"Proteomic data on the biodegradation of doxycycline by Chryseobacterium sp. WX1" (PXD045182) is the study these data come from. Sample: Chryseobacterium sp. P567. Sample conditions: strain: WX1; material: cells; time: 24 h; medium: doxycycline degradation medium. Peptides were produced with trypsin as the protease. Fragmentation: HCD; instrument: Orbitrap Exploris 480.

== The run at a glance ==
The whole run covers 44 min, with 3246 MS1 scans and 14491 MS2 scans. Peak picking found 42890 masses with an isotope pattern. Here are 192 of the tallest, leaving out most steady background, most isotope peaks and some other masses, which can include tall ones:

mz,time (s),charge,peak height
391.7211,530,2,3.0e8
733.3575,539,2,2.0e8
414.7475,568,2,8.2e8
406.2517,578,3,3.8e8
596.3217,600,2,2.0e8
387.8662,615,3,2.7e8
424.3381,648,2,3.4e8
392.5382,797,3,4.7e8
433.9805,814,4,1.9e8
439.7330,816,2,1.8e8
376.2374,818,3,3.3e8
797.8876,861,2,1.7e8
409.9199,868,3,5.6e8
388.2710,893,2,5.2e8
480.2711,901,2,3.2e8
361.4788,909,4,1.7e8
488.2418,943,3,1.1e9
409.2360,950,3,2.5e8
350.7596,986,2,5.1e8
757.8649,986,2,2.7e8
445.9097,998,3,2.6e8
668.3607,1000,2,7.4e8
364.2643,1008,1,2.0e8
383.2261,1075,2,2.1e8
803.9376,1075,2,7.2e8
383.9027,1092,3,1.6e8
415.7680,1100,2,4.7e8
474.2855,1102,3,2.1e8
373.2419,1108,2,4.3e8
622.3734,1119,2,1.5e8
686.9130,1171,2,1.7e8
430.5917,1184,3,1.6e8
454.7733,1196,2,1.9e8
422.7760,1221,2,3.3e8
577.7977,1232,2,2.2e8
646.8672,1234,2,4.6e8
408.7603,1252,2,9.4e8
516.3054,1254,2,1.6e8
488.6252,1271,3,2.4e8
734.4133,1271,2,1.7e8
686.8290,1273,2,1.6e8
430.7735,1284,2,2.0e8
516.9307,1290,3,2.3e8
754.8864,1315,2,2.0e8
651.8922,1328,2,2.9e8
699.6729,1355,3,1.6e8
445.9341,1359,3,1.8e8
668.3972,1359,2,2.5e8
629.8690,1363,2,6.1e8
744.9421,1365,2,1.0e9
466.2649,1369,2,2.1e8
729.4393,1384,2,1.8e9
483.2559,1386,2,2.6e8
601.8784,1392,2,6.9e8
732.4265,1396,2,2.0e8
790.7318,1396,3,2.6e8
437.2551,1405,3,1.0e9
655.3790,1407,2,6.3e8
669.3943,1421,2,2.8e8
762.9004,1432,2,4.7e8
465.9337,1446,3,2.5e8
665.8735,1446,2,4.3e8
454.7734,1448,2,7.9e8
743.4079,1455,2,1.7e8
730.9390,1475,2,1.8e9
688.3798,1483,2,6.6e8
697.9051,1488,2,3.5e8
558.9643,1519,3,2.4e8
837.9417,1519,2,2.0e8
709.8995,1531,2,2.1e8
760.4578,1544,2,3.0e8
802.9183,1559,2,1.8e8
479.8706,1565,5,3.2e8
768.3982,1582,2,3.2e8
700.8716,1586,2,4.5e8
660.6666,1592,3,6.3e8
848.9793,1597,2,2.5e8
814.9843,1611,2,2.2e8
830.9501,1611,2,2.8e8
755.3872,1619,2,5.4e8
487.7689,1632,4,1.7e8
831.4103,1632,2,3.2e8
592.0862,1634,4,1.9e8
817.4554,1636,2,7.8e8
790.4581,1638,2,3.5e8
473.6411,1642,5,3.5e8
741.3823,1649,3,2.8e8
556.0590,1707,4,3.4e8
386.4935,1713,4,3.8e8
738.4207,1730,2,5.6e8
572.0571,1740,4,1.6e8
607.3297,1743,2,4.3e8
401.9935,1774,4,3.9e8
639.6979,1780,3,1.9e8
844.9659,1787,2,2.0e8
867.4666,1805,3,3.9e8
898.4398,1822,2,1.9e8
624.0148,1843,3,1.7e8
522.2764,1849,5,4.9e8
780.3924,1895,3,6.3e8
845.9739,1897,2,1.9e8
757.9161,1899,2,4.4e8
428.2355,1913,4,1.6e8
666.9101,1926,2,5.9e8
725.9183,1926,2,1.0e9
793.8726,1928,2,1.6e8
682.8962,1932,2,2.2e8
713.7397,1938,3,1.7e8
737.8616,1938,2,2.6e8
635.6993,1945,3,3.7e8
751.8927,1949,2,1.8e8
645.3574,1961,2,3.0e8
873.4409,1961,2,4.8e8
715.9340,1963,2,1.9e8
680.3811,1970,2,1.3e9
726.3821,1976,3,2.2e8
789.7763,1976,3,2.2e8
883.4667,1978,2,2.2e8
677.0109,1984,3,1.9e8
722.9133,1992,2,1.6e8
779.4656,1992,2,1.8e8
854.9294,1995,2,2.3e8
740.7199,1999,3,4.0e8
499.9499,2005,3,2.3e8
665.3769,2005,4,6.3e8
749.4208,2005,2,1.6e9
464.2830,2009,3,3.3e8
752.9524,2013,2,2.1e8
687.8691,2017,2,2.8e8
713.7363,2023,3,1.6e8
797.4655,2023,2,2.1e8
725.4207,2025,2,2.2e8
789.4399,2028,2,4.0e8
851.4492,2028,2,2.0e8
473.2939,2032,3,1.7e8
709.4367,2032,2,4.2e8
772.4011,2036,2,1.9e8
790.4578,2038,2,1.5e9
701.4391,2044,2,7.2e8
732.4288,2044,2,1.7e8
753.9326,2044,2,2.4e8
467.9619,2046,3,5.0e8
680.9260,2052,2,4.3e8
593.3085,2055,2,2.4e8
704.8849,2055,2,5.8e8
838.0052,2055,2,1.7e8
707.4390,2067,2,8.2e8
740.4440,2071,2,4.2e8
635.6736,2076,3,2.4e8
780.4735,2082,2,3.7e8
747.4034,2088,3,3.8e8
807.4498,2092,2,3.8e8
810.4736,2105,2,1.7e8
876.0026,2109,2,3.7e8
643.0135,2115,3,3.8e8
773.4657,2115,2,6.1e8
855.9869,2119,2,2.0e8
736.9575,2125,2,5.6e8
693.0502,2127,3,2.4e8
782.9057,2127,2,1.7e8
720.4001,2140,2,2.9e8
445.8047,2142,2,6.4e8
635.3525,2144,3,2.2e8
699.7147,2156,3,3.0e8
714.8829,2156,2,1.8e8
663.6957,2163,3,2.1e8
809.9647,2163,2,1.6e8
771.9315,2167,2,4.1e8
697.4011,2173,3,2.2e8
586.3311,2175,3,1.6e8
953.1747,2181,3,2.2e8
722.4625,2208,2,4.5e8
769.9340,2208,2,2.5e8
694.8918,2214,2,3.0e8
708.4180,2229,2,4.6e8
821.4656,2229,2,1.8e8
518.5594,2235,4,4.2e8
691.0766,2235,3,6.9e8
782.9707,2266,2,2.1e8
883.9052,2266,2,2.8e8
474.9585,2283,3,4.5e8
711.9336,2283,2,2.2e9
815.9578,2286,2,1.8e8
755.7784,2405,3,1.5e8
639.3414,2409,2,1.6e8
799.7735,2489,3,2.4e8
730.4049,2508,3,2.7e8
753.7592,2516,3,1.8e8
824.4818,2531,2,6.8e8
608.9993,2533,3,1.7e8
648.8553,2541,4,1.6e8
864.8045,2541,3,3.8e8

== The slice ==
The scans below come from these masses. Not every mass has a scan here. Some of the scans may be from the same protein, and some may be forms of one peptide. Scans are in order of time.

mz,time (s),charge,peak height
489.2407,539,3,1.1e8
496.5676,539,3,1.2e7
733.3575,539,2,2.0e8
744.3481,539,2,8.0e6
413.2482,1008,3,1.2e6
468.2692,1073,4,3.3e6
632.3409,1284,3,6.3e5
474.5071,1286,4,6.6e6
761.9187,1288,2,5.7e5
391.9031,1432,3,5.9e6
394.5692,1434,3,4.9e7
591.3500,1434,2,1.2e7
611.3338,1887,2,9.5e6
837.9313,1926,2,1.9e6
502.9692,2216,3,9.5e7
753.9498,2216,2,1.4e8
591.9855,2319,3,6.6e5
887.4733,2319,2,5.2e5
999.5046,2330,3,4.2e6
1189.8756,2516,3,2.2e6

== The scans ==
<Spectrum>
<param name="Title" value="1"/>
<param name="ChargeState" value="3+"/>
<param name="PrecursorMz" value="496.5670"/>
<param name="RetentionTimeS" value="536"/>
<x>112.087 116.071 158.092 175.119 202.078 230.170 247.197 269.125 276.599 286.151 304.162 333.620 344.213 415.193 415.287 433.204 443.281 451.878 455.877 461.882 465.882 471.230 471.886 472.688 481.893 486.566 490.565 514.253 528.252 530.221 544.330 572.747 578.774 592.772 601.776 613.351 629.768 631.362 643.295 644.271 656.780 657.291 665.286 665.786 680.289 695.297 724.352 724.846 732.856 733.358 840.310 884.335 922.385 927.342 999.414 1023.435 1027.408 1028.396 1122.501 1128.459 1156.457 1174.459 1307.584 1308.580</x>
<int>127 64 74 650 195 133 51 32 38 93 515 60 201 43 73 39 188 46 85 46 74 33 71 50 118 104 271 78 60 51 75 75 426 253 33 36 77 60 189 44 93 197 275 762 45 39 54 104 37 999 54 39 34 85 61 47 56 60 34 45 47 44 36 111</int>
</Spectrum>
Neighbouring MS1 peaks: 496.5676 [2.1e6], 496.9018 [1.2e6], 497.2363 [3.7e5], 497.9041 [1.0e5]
Sequence: [TMT6plex]-NVTSSSNNEER + a sodium ion in place of a proton (+21.982 Da) (site open) (prob. 0.90)
Peak annotations:
| m/z | ion |
|---|---|
| 112.087 | imm(R-17) |
| 158.092 | y1-17 |
| 175.119 | y1 |
| 230.170 | whole tag |
| 286.151 | y2-18 |
| 304.162 | y2 |
| 344.213 | b1 |
| 415.287 | a2 |
| 443.281 | b2 |
| 472.688 | y8^2 |
| 490.565 | precursor-18^3 |
| 544.330 | b3 |
| 572.747 | y10^2 |
| 613.351 | b4-18 |
| 631.362 | b4 |
| 840.310 | y7-17 |
| 927.342 | y8-17 |
| 1027.408 | y9-18 |
| 1028.396 | y9-17 |

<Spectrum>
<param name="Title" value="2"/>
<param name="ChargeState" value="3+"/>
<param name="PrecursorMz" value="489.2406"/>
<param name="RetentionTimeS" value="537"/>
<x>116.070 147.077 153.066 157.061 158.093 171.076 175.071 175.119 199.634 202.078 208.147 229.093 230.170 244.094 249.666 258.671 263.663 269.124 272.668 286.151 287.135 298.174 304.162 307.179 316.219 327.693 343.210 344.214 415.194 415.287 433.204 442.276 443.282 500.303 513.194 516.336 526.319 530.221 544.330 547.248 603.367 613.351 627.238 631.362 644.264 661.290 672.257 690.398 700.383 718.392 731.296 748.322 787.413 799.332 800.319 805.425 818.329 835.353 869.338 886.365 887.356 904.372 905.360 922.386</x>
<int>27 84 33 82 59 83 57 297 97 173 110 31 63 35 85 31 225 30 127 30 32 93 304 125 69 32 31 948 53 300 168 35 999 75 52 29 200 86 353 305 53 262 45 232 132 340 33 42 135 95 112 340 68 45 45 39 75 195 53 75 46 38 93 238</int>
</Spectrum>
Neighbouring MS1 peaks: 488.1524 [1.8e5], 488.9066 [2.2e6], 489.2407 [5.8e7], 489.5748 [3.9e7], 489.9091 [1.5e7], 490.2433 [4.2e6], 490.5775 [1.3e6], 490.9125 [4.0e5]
Relative to scan 1, this peptide measures about 21.98 Da lighter. Recurring here: scan 1's b1, b2, b3, b4, y1 and y2.
Sequence: [TMT6plex]-NVTSSSNNEER (prob. 0.99)
Peak annotations:
| m/z | ion |
|---|---|
| 147.077 | int SS-28 |
| 157.061 | int SS-18 |
| 158.093 | y1-17 |
| 175.071 | int SS |
| 175.119 | y1 |
| 229.093 | int NN |
| 230.170 | whole tag |
| 244.094 | int NE |
| 286.151 | y2-18 |
| 287.135 | y2-17 |
| 304.162 | y2 |
| 316.219 | a1 |
| 344.214 | b1 |
| 415.194 | y3-18 |
| 415.287 | a2 |
| 433.204 | y3 |
| 443.282 | b2 |
| 516.336 | a3 |
| 526.319 | b3-18 |
| 530.221 | y4-17 |
| 544.330 | b3 |
| 547.248 | y4 |
| 603.367 | a4 |
| 613.351 | b4-18 |
| 631.362 | b4 |
| 644.264 | y5-17 |
| 661.290 | y5 |
| 690.398 | a5 |
| 700.383 | b5-18 |
| 718.392 | b5 |
| 731.296 | y6-17 |
| 748.322 | y6 |
| 787.413 | b6-18 |
| 805.425 | b6 |
| 818.329 | y7-17 |
| 835.353 | y7 |
| 904.372 | y8-18 |
| 905.360 | y8-17 |
| 922.386 | y8 |

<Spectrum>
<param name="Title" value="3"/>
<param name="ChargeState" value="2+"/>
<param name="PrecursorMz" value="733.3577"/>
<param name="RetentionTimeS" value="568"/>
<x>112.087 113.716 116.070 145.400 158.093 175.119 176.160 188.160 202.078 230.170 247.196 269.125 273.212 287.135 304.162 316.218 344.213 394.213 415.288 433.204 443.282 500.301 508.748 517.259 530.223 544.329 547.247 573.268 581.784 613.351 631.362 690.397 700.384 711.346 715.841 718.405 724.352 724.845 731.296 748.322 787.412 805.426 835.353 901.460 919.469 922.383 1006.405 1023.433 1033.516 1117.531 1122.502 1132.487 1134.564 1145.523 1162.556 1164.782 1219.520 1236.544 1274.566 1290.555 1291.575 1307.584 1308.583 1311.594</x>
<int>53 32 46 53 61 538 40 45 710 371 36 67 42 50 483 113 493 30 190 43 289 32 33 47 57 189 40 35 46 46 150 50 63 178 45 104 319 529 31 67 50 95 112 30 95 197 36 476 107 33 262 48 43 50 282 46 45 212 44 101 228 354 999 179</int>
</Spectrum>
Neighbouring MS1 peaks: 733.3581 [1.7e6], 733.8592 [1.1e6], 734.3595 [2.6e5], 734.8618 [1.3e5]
The same neutral mass as scan 2, at another charge. The peaks in common include scan 2's b6, y1, y2, y3, y4, y6, y7 and y8.
Sequence: [TMT6plex]-NVTSSSNNEER (prob. 0.99)
Peak annotations:
| m/z | ion |
|---|---|
| 112.087 | imm(R-17) |
| 158.093 | y1-17 |
| 175.119 | y1 |
| 230.170 | whole tag |
| 287.135 | y2-17 |
| 304.162 | y2 |
| 316.218 | a1 |
| 344.213 | b1 |
| 415.288 | a2 |
| 433.204 | y3 |
| 443.282 | b2 |
| 530.223 | y4-17 |
| 544.329 | b3 |
| 547.247 | y4 |
| 613.351 | b4-18 |
| 631.362 | b4 |
| 700.384 | b5-18 |
| 724.352 | precursor-18^2 |
| 724.845 | precursor-17^2 |
| 731.296 | y6-17 |
| 748.322 | y6 |
| 787.412 | b6-18 |
| 805.426 | b6 |
| 835.353 | y7 |
| 901.460 | b7-18 |
| 919.469 | b7 |
| 922.383 | y8 |
| 1006.405 | y9-17 |
| 1023.433 | y9 |
| 1033.516 | b8 |
| 1122.502 | y10 |
| 1134.564 | a9 |
| 1145.523 | b9-17 |
| 1162.556 | b9 |
| 1274.566 | b10-17 |

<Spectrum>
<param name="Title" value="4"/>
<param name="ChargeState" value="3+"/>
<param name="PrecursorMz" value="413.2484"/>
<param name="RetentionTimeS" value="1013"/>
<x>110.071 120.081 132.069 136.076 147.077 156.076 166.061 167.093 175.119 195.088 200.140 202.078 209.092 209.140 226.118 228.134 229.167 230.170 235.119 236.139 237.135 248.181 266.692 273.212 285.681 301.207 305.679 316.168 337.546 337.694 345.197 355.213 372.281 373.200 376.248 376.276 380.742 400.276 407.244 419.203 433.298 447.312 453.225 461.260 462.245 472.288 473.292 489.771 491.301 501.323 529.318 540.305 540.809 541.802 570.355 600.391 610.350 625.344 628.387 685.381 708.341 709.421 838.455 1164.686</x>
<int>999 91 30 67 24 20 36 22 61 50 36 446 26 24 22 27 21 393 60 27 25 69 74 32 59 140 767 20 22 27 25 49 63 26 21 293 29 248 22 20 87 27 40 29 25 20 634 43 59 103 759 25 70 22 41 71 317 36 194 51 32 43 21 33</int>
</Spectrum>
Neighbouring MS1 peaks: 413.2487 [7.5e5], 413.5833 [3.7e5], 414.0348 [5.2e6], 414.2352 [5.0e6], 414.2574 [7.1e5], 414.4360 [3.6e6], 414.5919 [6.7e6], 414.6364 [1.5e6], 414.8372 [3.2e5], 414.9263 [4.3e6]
Sequence: [TMT6plex]-AVEVHD[Dehydrated]K[TMT6plex] (prob. 0.90)
Peak annotations:
| m/z | ion |
|---|---|
| 110.071 | imm(H) |
| 209.140 | int VH-28 |
| 230.170 | whole tag |
| 237.135 | int VH |
| 273.212 | a1 |
| 301.207 | b1 |
| 305.679 | y3^2 |
| 355.213 | y4^2 |
| 372.281 | a2 |
| 376.276 | y1 |
| 400.276 | b2 |
| 407.244 | precursor-18^3 |
| 473.292 | y2 |
| 501.323 | a3 |
| 529.318 | b3 |
| 600.391 | a4 |
| 610.350 | y3 |
| 628.387 | b4 |
| 709.421 | y4 |
| 838.455 | y5 |

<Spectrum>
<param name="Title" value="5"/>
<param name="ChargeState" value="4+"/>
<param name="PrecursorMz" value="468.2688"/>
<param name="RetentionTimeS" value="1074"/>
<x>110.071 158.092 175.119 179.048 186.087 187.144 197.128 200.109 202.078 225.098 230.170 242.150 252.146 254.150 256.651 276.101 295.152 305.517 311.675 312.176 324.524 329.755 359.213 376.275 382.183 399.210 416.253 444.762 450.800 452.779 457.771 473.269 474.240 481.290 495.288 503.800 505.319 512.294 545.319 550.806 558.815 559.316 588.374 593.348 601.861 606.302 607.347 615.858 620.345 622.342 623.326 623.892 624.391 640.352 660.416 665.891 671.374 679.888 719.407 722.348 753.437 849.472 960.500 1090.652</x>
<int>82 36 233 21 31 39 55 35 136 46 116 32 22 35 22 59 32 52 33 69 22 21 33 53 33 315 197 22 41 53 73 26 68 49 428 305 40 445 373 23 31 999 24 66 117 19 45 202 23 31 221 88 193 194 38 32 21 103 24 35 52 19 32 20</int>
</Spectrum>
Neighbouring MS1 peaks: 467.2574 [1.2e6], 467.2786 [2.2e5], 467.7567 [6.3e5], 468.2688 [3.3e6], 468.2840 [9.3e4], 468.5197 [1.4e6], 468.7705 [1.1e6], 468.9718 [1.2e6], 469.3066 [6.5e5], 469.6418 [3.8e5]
Sequence: [TMT6plex]-EDK[TMT6plex]TGQLQLSHR (prob. 0.99)
Peak annotations:
| m/z | ion |
|---|---|
| 110.071 | imm(H) |
| 158.092 | y1-17 |
| 175.119 | y1 |
| 186.087 | int GQ |
| 200.109 | y3^2 |
| 225.098 | int SH |
| 230.170 | whole tag |
| 242.150 | int QL |
| 256.651 | y4^2 |
| 295.152 | y2-17 |
| 311.675 | y5-18^2 |
| 312.176 | y2 |
| 359.213 | b1 |
| 382.183 | y3-17 |
| 399.210 | y3 |
| 416.253 | b3^2 |
| 457.771 | b4-18^2 |
| 474.240 | b2 |
| 495.288 | b5^2 |
| 512.294 | y4 |
| 550.806 | b6-17^2 |
| 559.316 | b6^2 |
| 607.347 | b7-17^2 |
| 615.858 | b7^2 |
| 622.342 | y5-18 |
| 623.326 | y5-17 |
| 640.352 | y5 |
| 671.374 | b8-17^2 |
| 679.888 | b8^2 |
| 753.437 | y6 |

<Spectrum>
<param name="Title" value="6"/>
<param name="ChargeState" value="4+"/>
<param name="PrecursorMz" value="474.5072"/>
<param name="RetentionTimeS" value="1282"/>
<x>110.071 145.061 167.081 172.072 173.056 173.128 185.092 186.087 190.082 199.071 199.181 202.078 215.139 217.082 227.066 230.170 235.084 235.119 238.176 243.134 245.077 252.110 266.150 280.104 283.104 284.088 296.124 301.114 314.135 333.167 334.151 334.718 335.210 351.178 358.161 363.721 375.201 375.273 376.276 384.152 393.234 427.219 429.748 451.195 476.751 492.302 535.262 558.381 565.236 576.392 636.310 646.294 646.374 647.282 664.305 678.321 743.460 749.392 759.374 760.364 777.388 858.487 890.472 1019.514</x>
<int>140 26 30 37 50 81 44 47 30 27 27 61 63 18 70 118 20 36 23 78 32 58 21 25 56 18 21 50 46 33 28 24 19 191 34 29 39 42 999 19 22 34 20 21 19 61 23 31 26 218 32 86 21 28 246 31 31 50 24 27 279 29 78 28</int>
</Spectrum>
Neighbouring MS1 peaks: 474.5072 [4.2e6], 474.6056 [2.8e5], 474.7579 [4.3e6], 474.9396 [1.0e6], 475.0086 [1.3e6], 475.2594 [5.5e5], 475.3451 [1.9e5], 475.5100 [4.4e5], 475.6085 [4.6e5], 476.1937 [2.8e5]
Sequence: VNHPSEILEDGQTVK[TMT6plex] (prob. 0.99)
Peak annotations:
| m/z | ion |
|---|---|
| 110.071 | imm(H) |
| 145.061 | int DG-28 |
| 167.081 | int PS-18 |
| 173.056 | int DG |
| 185.092 | int PS |
| 186.087 | int GQ |
| 199.071 | int SE-18 |
| 215.139 | int EI-28 |
| 217.082 | int SE |
| 227.066 | int ED-18 |
| 230.170 | whole tag |
| 235.119 | int HP |
| 238.176 | y2^2 |
| 243.134 | int EI |
| 245.077 | int ED |
| 252.110 | int NH |
| 296.124 | int PSE-18 |
| 301.114 | int DGQ |
| 314.135 | int PSE |
| 333.167 | b3-18 |
| 334.151 | b3-17 |
| 351.178 | b3 |
| 358.161 | int LED |
| 376.276 | y1 |
| 427.219 | int PSEI |
| 429.748 | y6-18^2 |
| 451.195 | int HPSE |
| 535.262 | b5 |
| 558.381 | y3-18 |
| 576.392 | y3 |
| 636.310 | a6 |
| 646.294 | b6-18 |
| 647.282 | b6-17 |
| 664.305 | b6 |
| 743.460 | y5-18 |
| 749.392 | a7 |
| 759.374 | b7-18 |
| 777.388 | b7 |
| 858.487 | y6-18 |
| 890.472 | b8 |
| 1019.514 | b9 |

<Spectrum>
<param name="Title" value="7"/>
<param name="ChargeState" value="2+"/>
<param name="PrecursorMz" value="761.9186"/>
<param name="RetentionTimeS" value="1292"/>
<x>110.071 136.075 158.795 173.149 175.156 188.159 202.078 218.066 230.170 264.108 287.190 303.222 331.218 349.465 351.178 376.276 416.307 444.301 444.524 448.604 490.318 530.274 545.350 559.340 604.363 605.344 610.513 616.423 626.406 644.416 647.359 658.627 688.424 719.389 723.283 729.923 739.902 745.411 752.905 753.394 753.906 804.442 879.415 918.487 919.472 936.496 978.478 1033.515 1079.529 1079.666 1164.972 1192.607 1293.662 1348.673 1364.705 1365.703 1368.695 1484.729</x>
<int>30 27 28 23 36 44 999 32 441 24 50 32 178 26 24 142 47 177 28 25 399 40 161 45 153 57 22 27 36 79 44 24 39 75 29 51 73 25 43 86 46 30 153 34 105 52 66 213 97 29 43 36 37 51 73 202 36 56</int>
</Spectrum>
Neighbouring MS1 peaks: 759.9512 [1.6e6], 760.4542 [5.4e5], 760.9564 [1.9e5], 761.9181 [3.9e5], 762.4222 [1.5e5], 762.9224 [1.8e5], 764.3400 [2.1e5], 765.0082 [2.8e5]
Sequence: [TMT6plex]-TITVC[Carbamidomethyl]NN[Deamidated]NK[TMT6plex] (prob. 0.90) or [TMT6plex]-TITVC[Carbamidomethyl]N[Deamidated]NNK[TMT6plex] (prob. 0.05)
Positional isomers that this scan does not fully resolve.
Peak annotations for the leading candidate:
| m/z | ion |
|---|---|
| 230.170 | whole tag |
| 303.222 | a1 |
| 331.218 | b1 |
| 376.276 | y1 |
| 416.307 | a2 |
| 444.301 | b2 |
| 490.318 | y2 |
| 545.350 | b3 |
| 605.344 | y3 |
| 616.423 | a4 |
| 626.406 | b4-18 |
| 644.416 | b4 |
| 719.389 | y4 |
| 752.905 | precursor-18^2 |
| 753.394 | precursor-17^2 |
| 804.442 | b5 |
| 879.415 | y5 |
| 918.487 | b6 |
| 978.478 | y6 |
| 1033.515 | b7 |
| 1079.529 | y7 |
| 1192.607 | y8 |

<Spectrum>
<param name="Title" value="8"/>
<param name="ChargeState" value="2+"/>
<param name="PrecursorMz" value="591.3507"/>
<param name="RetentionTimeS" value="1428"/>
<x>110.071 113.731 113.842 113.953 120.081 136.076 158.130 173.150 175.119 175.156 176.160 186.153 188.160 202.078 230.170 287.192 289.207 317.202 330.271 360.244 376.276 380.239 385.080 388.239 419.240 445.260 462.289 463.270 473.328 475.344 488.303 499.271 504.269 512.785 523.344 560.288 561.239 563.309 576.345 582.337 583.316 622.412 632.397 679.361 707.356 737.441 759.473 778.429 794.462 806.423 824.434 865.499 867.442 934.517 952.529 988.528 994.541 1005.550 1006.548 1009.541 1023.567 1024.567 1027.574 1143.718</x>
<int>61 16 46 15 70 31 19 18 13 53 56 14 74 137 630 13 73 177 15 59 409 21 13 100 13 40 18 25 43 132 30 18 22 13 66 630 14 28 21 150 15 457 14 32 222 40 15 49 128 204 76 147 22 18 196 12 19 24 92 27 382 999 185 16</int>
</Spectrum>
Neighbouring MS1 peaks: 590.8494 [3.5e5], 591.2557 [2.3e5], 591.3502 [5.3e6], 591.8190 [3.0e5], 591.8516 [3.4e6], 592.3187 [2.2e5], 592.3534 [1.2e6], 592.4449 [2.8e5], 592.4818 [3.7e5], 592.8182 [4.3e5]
Sequence: [TMT6plex]-SAGDFVK[TMT6plex] (prob. 0.99)
Peak annotations:
| m/z | ion |
|---|---|
| 120.081 | imm(F) |
| 230.170 | whole tag |
| 289.207 | a1 |
| 317.202 | b1 |
| 360.244 | a2 |
| 376.276 | y1 |
| 388.239 | b2 |
| 445.260 | b3 |
| 475.344 | y2 |
| 560.288 | b4 |
| 622.412 | y3 |
| 679.361 | a5 |
| 707.356 | b5 |
| 737.441 | y4 |
| 778.429 | a6 |
| 794.462 | y5 |
| 806.423 | b6 |
| 865.499 | y6 |

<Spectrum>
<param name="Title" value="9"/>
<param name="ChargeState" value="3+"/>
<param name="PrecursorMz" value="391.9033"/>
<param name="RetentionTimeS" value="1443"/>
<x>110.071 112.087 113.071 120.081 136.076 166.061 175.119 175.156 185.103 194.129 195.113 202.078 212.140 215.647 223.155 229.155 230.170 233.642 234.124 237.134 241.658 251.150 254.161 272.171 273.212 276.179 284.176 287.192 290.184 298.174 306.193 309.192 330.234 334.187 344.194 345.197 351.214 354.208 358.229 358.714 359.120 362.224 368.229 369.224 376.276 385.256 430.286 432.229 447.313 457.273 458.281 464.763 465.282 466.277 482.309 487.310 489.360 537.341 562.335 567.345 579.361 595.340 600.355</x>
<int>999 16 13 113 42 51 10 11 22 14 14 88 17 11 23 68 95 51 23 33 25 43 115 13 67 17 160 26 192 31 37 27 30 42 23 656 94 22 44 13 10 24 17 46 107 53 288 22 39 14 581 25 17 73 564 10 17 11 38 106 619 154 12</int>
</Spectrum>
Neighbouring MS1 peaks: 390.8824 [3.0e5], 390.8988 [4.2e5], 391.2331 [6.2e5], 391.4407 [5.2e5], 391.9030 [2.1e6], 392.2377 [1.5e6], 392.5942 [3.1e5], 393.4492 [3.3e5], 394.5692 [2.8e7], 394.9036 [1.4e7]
Sequence: [TMT6plex]-DIHPPRPL (prob. 0.99)
Peak annotations:
| m/z | ion |
|---|---|
| 110.071 | imm(H) |
| 112.087 | imm(R-17) |
| 195.113 | int PP |
| 223.155 | int IH-28 |
| 229.155 | y2 |
| 230.170 | whole tag |
| 241.658 | y4^2 |
| 251.150 | int IH |
| 254.161 | int PR |
| 290.184 | y5^2 |
| 298.174 | b3^2 |
| 345.197 | b1 |
| 351.214 | int PPR |
| 358.714 | y6^2 |
| 368.229 | y3-17 |
| 385.256 | y3 |
| 430.286 | a2 |
| 458.281 | b2 |
| 464.763 | b6-17^2 |
| 465.282 | y4-17 |
| 482.309 | y4 |
| 562.335 | y5-17 |
| 567.345 | a3 |
| 579.361 | y5 |
| 595.340 | b3 |

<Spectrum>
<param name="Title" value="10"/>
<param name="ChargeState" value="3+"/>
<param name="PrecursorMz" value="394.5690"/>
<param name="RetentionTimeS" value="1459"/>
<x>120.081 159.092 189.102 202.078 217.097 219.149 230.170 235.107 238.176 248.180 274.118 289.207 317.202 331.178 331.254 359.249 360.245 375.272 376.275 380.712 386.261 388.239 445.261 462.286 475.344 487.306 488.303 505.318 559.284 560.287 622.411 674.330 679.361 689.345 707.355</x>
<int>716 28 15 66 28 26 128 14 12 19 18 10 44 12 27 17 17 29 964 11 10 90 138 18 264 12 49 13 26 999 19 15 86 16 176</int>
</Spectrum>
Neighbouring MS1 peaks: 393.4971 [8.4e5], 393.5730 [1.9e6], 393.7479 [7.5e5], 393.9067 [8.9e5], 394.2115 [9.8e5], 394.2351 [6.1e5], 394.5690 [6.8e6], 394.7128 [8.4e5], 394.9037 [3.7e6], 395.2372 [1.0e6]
Same neutral mass as scan 8, at another charge. The peaks in common include that scan's b1, b2, b3, b4, b5, y1, y2 and y3.
Sequence: [TMT6plex]-SAGDFVK[TMT6plex] (prob. 0.98)
Peak annotations:
| m/z | ion |
|---|---|
| 120.081 | imm(F) |
| 230.170 | whole tag |
| 238.176 | y2^2 |
| 289.207 | a1 |
| 317.202 | b1 |
| 359.249 | y1-17 |
| 360.245 | a2 |
| 376.275 | y1 |
| 388.239 | b2 |
| 445.261 | b3 |
| 475.344 | y2 |
| 560.287 | b4 |
| 622.411 | y3 |
| 679.361 | a5 |
| 689.345 | b5-18 |
| 707.355 | b5 |

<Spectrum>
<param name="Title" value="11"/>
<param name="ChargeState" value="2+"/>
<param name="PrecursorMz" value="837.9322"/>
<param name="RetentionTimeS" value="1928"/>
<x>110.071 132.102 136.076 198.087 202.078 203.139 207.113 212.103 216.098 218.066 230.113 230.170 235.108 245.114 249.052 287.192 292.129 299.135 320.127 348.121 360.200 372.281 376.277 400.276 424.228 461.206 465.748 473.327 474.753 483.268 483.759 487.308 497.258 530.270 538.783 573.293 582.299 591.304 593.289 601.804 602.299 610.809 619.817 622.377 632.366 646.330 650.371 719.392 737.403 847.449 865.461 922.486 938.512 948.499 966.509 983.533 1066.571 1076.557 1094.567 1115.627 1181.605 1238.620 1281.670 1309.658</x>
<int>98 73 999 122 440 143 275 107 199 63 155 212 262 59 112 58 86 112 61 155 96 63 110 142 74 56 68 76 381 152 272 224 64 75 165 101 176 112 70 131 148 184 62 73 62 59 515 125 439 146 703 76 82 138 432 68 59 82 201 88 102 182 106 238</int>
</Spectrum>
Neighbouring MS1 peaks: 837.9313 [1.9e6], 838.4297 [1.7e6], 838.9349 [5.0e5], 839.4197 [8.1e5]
Sequence: [TMT6plex]-GISYSQTQSGAYAL (prob. 0.99)
Peak annotations:
| m/z | ion |
|---|---|
| 132.102 | y1 |
| 136.076 | imm(Y) |
| 198.087 | int SQ-18 |
| 203.139 | y2 |
| 207.113 | int AY-28 |
| 212.103 | int QT-18 |
| 216.098 | int SQ |
| 230.113 | int QT |
| 230.170 | whole tag |
| 235.108 | int AY |
| 287.192 | b1 |
| 292.129 | int GAY |
| 372.281 | a2 |
| 400.276 | b2 |
| 487.308 | b3 |
| 622.377 | a4 |
| 632.366 | b4-18 |
| 650.371 | b4 |
| 719.392 | b5-18 |
| 737.403 | b5 |
| 847.449 | b6-18 |
| 865.461 | b6 |
| 938.512 | a7 |
| 948.499 | b7-18 |
| 966.509 | b7 |
| 1066.571 | a8 |
| 1076.557 | b8-18 |
| 1094.567 | b8 |
| 1181.605 | b9 |
| 1238.620 | b10 |
| 1281.670 | a11 |
| 1309.658 | b11 |

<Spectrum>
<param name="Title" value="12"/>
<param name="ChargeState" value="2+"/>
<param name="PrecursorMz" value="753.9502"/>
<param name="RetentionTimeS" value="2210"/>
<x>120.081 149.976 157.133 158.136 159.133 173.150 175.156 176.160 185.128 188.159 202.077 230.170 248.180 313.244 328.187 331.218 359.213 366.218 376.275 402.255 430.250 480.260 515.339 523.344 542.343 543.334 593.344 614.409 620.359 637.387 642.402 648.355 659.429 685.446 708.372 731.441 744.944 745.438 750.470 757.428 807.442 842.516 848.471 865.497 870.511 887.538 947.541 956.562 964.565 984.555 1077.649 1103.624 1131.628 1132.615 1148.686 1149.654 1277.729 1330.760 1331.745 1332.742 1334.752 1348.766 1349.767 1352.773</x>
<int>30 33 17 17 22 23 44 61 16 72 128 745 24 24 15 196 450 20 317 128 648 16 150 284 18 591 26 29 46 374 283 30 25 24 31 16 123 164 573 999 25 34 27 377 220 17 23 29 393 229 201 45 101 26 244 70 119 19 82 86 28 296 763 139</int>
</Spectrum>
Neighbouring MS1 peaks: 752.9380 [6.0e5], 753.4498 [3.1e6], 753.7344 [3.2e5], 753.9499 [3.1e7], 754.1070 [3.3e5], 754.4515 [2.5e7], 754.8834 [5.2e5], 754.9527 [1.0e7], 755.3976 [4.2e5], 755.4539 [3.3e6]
Sequence: [TMT6plex]-EAIVDINFK[TMT6plex] (prob. 0.99)
Peak annotations:
| m/z | ion |
|---|---|
| 120.081 | imm(F) |
| 157.133 | int AI-28 |
| 185.128 | int AI |
| 230.170 | whole tag |
| 328.187 | int IVD |
| 331.218 | a1 |
| 359.213 | b1 |
| 376.275 | y1 |
| 402.255 | a2 |
| 430.250 | b2 |
| 515.339 | a3 |
| 523.344 | y2 |
| 543.334 | b3 |
| 614.409 | a4 |
| 620.359 | y3-17 |
| 637.387 | y3 |
| 642.402 | b4 |
| 744.944 | precursor-18^2 |
| 745.438 | precursor-17^2 |
| 750.470 | y4 |
| 757.428 | b5 |
| 842.516 | a6 |
| 848.471 | y5-17 |
| 865.497 | y5 |
| 870.511 | b6 |
| 947.541 | y6-17 |
| 956.562 | a7 |
| 964.565 | y6 |
| 984.555 | b7 |
| 1077.649 | y7 |
| 1103.624 | a8 |
| 1131.628 | b8 |
| 1148.686 | y8 |

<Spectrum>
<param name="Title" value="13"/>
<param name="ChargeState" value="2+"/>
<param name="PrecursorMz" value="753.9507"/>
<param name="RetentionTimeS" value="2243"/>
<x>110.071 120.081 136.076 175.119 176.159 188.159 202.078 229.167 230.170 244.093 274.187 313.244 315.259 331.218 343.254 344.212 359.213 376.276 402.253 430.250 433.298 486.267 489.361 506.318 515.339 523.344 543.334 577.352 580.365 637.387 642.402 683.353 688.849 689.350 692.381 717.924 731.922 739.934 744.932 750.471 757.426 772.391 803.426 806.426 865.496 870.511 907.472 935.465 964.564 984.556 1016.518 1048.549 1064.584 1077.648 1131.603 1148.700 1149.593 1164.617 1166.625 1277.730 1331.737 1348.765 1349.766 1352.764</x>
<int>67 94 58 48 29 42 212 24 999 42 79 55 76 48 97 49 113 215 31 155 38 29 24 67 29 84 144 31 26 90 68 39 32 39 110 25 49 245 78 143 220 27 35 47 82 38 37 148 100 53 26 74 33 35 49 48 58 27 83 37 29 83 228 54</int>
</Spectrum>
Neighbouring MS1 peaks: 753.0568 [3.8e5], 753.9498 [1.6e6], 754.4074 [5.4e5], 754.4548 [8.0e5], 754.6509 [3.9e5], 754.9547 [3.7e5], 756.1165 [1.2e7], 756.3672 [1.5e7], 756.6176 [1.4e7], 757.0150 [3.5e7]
The same precursor as scan 12. Shared peaks include scan 12's b7, y1, y2, y3, y4, y5, y6 and y7.
Sequence: [TMT6plex]-EAIVDINFK[TMT6plex] (prob. 0.99)
Peak annotations:
| m/z | ion |
|---|---|
| 120.081 | imm(F) |
| 230.170 | whole tag |
| 331.218 | a1 |
| 359.213 | b1 |
| 376.276 | y1 |
| 402.253 | a2 |
| 430.250 | b2 |
| 506.318 | y2-17 |
| 515.339 | a3 |
| 523.344 | y2 |
| 543.334 | b3 |
| 637.387 | y3 |
| 642.402 | b4 |
| 750.471 | y4 |
| 757.426 | b5 |
| 865.496 | y5 |
| 870.511 | b6 |
| 964.564 | y6 |
| 984.556 | b7 |
| 1077.648 | y7 |

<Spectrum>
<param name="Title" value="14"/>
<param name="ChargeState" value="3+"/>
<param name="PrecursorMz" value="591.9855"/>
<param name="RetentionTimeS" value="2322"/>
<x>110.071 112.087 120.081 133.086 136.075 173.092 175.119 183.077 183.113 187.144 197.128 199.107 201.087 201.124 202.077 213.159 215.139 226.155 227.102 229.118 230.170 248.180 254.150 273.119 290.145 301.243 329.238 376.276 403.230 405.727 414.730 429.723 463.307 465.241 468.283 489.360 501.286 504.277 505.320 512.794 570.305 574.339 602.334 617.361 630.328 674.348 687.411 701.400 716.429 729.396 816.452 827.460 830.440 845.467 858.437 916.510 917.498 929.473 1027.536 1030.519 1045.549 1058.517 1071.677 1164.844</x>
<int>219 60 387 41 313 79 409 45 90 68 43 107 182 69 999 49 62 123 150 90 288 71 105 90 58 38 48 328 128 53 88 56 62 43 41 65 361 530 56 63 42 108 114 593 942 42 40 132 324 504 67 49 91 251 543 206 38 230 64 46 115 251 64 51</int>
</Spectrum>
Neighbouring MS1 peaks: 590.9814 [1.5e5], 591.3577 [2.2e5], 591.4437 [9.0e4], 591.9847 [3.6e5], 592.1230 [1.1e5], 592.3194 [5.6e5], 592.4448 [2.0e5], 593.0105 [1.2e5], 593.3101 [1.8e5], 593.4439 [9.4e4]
Sequence: [TMT6plex]-VGDEVEAEVLTLDR (prob. 0.99)
Peak annotations:
| m/z | ion |
|---|---|
| 112.087 | imm(R-17) |
| 173.092 | int EA-28 |
| 175.119 | y1 |
| 183.077 | int EA-18 |
| 187.144 | int LT-28 |
| 197.128 | int LT-18 |
| 201.087 | int EA |
| 201.124 | int EV-28 |
| 213.159 | int VL |
| 215.139 | int LT |
| 229.118 | int EV |
| 230.170 | whole tag |
| 273.119 | y2-17 |
| 290.145 | y2 |
| 301.243 | a1 |
| 329.238 | b1 |
| 403.230 | y3 |
| 414.730 | y7-17^2 |
| 501.286 | b3 |
| 504.277 | y4 |
| 602.334 | a4 |
| 617.361 | y5 |
| 630.328 | b4 |
| 701.400 | a5 |
| 716.429 | y6 |
| 729.396 | b5 |
| 827.460 | y7-18 |
| 830.440 | a6 |
| 845.467 | y7 |
| 858.437 | b6 |
| 916.510 | y8 |
| 929.473 | b7 |
| 1027.536 | y9-18 |
| 1030.519 | a8 |
| 1045.549 | y9 |
| 1058.517 | b8 |

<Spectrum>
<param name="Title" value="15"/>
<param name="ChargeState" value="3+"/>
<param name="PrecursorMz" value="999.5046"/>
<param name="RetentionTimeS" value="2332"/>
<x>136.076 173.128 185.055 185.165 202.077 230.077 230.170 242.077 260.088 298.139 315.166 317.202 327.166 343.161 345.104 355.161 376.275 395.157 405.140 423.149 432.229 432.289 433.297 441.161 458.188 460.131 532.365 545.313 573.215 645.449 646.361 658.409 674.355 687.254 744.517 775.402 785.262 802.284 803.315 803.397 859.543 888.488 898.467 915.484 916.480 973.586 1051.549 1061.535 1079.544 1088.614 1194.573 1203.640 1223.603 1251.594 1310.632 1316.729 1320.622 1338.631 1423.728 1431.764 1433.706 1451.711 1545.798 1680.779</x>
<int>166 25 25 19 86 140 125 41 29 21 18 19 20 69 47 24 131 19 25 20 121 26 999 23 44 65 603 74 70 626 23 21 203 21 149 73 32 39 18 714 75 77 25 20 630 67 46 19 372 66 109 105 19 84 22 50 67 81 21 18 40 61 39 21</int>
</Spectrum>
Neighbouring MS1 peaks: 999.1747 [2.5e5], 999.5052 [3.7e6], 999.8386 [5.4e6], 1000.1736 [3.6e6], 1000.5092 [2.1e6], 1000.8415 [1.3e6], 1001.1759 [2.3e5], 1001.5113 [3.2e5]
Sequence: [TMT6plex]-SDLEEIYN[Deamidated]GSLNN[Deamidated]LDDNDVLVGK[TMT6plex] (prob. 0.90) or [TMT6plex]-SDLEEIYN[Deamidated]GSLN[Deamidated]NLDDNDVLVGK[TMT6plex] (prob. 0.10)
Positional isomers that this scan does not fully resolve.
Peak annotations for the leading candidate:
| m/z | ion |
|---|---|
| 136.076 | imm(Y) |
| 230.077 | int NN[Deamidated] |
| 230.170 | whole tag |
| 242.077 | int N[Deamidated]GS-18 |
| 260.088 | int N[Deamidated]GS |
| 315.166 | int SLN |
| 317.202 | b1 |
| 343.161 | int LNN[Deamidated] |
| 345.104 | int DDN |
| 376.275 | y1 |
| 423.149 | int YN[Deamidated]GS |
| 432.229 | b2 |
| 433.297 | y2 |
| 458.188 | int NN[Deamidated]LD |
| 460.131 | int DDND |
| 532.365 | y3 |
| 545.313 | b3 |
| 645.449 | y4 |
| 646.361 | a4 |
| 674.355 | b4 |
| 744.517 | y5 |
| 775.402 | a5 |
| 803.397 | b5 |
| 859.543 | y6 |
| 888.488 | a6 |
| 898.467 | b6-18 |
| 916.480 | b6 |
| 973.586 | y7 |
| 1051.549 | a7 |
| 1061.535 | b7-18 |
| 1079.544 | b7 |
| 1088.614 | y8 |
| 1194.573 | b8 |
| 1203.640 | y9 |
| 1223.603 | a9 |
| 1251.594 | b9 |
| 1310.632 | a10 |
| 1316.729 | y10 |
| 1320.622 | b10-18 |
| 1338.631 | b10 |
| 1431.764 | y11 |
| 1433.706 | b11-18 |
| 1451.711 | b11 |
| 1545.798 | y12 |
| 1680.779 | b13 |

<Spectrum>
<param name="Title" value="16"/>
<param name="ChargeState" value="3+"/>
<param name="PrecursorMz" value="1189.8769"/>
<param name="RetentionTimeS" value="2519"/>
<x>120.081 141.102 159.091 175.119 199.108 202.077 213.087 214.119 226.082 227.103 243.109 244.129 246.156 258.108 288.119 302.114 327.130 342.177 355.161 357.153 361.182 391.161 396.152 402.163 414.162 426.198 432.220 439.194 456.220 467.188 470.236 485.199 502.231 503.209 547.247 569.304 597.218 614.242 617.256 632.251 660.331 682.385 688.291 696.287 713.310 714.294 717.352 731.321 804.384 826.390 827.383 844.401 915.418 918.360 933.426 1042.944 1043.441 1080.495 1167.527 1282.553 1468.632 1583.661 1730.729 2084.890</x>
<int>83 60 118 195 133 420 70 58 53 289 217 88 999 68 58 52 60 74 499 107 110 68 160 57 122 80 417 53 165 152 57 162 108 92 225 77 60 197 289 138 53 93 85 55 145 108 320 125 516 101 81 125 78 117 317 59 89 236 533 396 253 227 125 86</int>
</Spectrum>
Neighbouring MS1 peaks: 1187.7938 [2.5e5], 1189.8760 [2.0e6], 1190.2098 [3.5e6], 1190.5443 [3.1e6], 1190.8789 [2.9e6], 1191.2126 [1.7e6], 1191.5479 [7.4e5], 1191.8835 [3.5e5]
Sequence: ETNSAEVLLNQNVAPEQFDWDSFESGLDADAR (prob. 0.99)
Peak annotations:
| m/z | ion |
|---|---|
| 120.081 | imm(F) |
| 159.091 | imm(W) |
| 175.119 | y1 |
| 199.108 | int PE-28 |
| 213.087 | b2-18 |
| 214.119 | int NV |
| 227.103 | int PE |
| 243.109 | int NQ |
| 246.156 | y2 |
| 258.108 | int EQ |
| 288.119 | int SAE |
| 302.114 | int DW |
| 327.130 | b3-18 |
| 342.177 | int QNV |
| 355.161 | int PEQ |
| 357.153 | int NQN |
| 361.182 | y3 |
| 391.161 | int QFD |
| 402.163 | int NSAE |
| 414.162 | b4-18 |
| 426.198 | int APEQ |
| 432.220 | y4 |
| 456.220 | int NQNV |
| 470.236 | int LNQN |
| 485.199 | b5-18 |
| 502.231 | int PEQF |
| 503.209 | b5 |
| 547.247 | y5 |
| 614.242 | b6-18 |
| 617.256 | int PEQFD |
| 632.251 | b6 |
| 660.331 | y6 |
| 713.310 | b7-18 |
| 714.294 | b7-17 |
| 717.352 | y7 |
| 731.321 | b7 |
| 804.384 | y8 |
| 826.390 | b8-18 |
| 827.383 | b8-17 |
| 844.401 | b8 |
| 915.418 | y9-18 |
| 933.426 | y9 |
| 1042.944 | y18^2 |
| 1043.441 | y18^2 M+1 |
| 1080.495 | y10 |
| 1167.527 | y11 |
| 1282.553 | y12 |
| 1468.632 | y13 |
| 1583.661 | y14 |
| 1730.729 | y15 |
| 2084.890 | y18 |

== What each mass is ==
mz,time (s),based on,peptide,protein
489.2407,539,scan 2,[TMT6plex]-NVTSSSNNEER,Small ribosomal subunit protein bS1 (A0A411DLT2)
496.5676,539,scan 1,[TMT6plex]-NVTSSSNNEER + a sodium ion in place of a proton (+21.982 Da) (site open),Small ribosomal subunit protein bS1 (A0A411DLT2)
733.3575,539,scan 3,[TMT6plex]-NVTSSSNNEER,Small ribosomal subunit protein bS1 (A0A411DLT2)
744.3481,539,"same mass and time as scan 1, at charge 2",[TMT6plex]-NVTSSSNNEER with a sodium ion in place of a proton (+21.982 Da); the site is not settled,Small ribosomal subunit protein bS1 (A0A411DLT2)
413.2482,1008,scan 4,[TMT6plex]-AVEVHD[Dehydrated]K[TMT6plex],Small ribosomal subunit protein bS1 (A0A411DLT2)
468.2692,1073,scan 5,[TMT6plex]-EDK[TMT6plex]TGQLQLSHR,Small ribosomal subunit protein bS1 (A0A411DLT2)
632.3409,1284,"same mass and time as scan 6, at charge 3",VNHPSEILEDGQTVK[TMT6plex],Small ribosomal subunit protein bS1 (A0A411DLT2)
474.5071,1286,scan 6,VNHPSEILEDGQTVK[TMT6plex],Small ribosomal subunit protein bS1 (A0A411DLT2)
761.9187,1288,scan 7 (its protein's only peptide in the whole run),[TMT6plex]-TITVC[Carbamidomethyl]NN[Deamidated]NK[TMT6plex] (site uncertain),T9SS type B sorting domain-containing protein (A0A411DR91) (rests on one peptide)
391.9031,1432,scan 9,[TMT6plex]-DIHPPRPL,Bifunctional nuclease family protein (A0AAD1DTR3)
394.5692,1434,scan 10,[TMT6plex]-SAGDFVK[TMT6plex],Small ribosomal subunit protein bS1 (A0A411DLT2)
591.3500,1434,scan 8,[TMT6plex]-SAGDFVK[TMT6plex],Small ribosomal subunit protein bS1 (A0A411DLT2)
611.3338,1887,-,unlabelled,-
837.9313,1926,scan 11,[TMT6plex]-GISYSQTQSGAYAL,Bifunctional nuclease family protein (A0AAD1DTR3)
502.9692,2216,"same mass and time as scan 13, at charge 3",[TMT6plex]-EAIVDINFK[TMT6plex],Small ribosomal subunit protein bS1 (A0A411DLT2)
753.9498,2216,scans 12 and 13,[TMT6plex]-EAIVDINFK[TMT6plex],Small ribosomal subunit protein bS1 (A0A411DLT2)
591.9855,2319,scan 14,[TMT6plex]-VGDEVEAEVLTLDR,Small ribosomal subunit protein bS1 (A0A411DLT2)
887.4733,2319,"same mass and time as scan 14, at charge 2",[TMT6plex]-VGDEVEAEVLTLDR,Small ribosomal subunit protein bS1 (A0A411DLT2)
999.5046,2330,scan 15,[TMT6plex]-SDLEEIYN[Deamidated]GSLNN[Deamidated]LDDNDVLVGK[TMT6plex] (site uncertain),a variant or close relative of Small ribosomal subunit protein bS1 (A0A411DLT2)
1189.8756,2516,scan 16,ETNSAEVLLNQNVAPEQFDWDSFESGLDADAR,Small ribosomal subunit protein bS1 (A0A411DLT2)

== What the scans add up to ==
- Scans 1, 2, 3, 4, 5, 6, 8, 10, 12, 13, 14, 15 and 16: 9 peptides of Small ribosomal subunit protein bS1 (EU348_08640, A0A411DLT2, Chryseobacterium indologenes) or of its close relatives.
- Scans 9 and 11: 2 peptides of Bifunctional nuclease family protein (EG352_04235, A0AAD1DTR3, Chryseobacterium indologenes). These scans cover residues 10-23 and 53-60 of its 199 residues.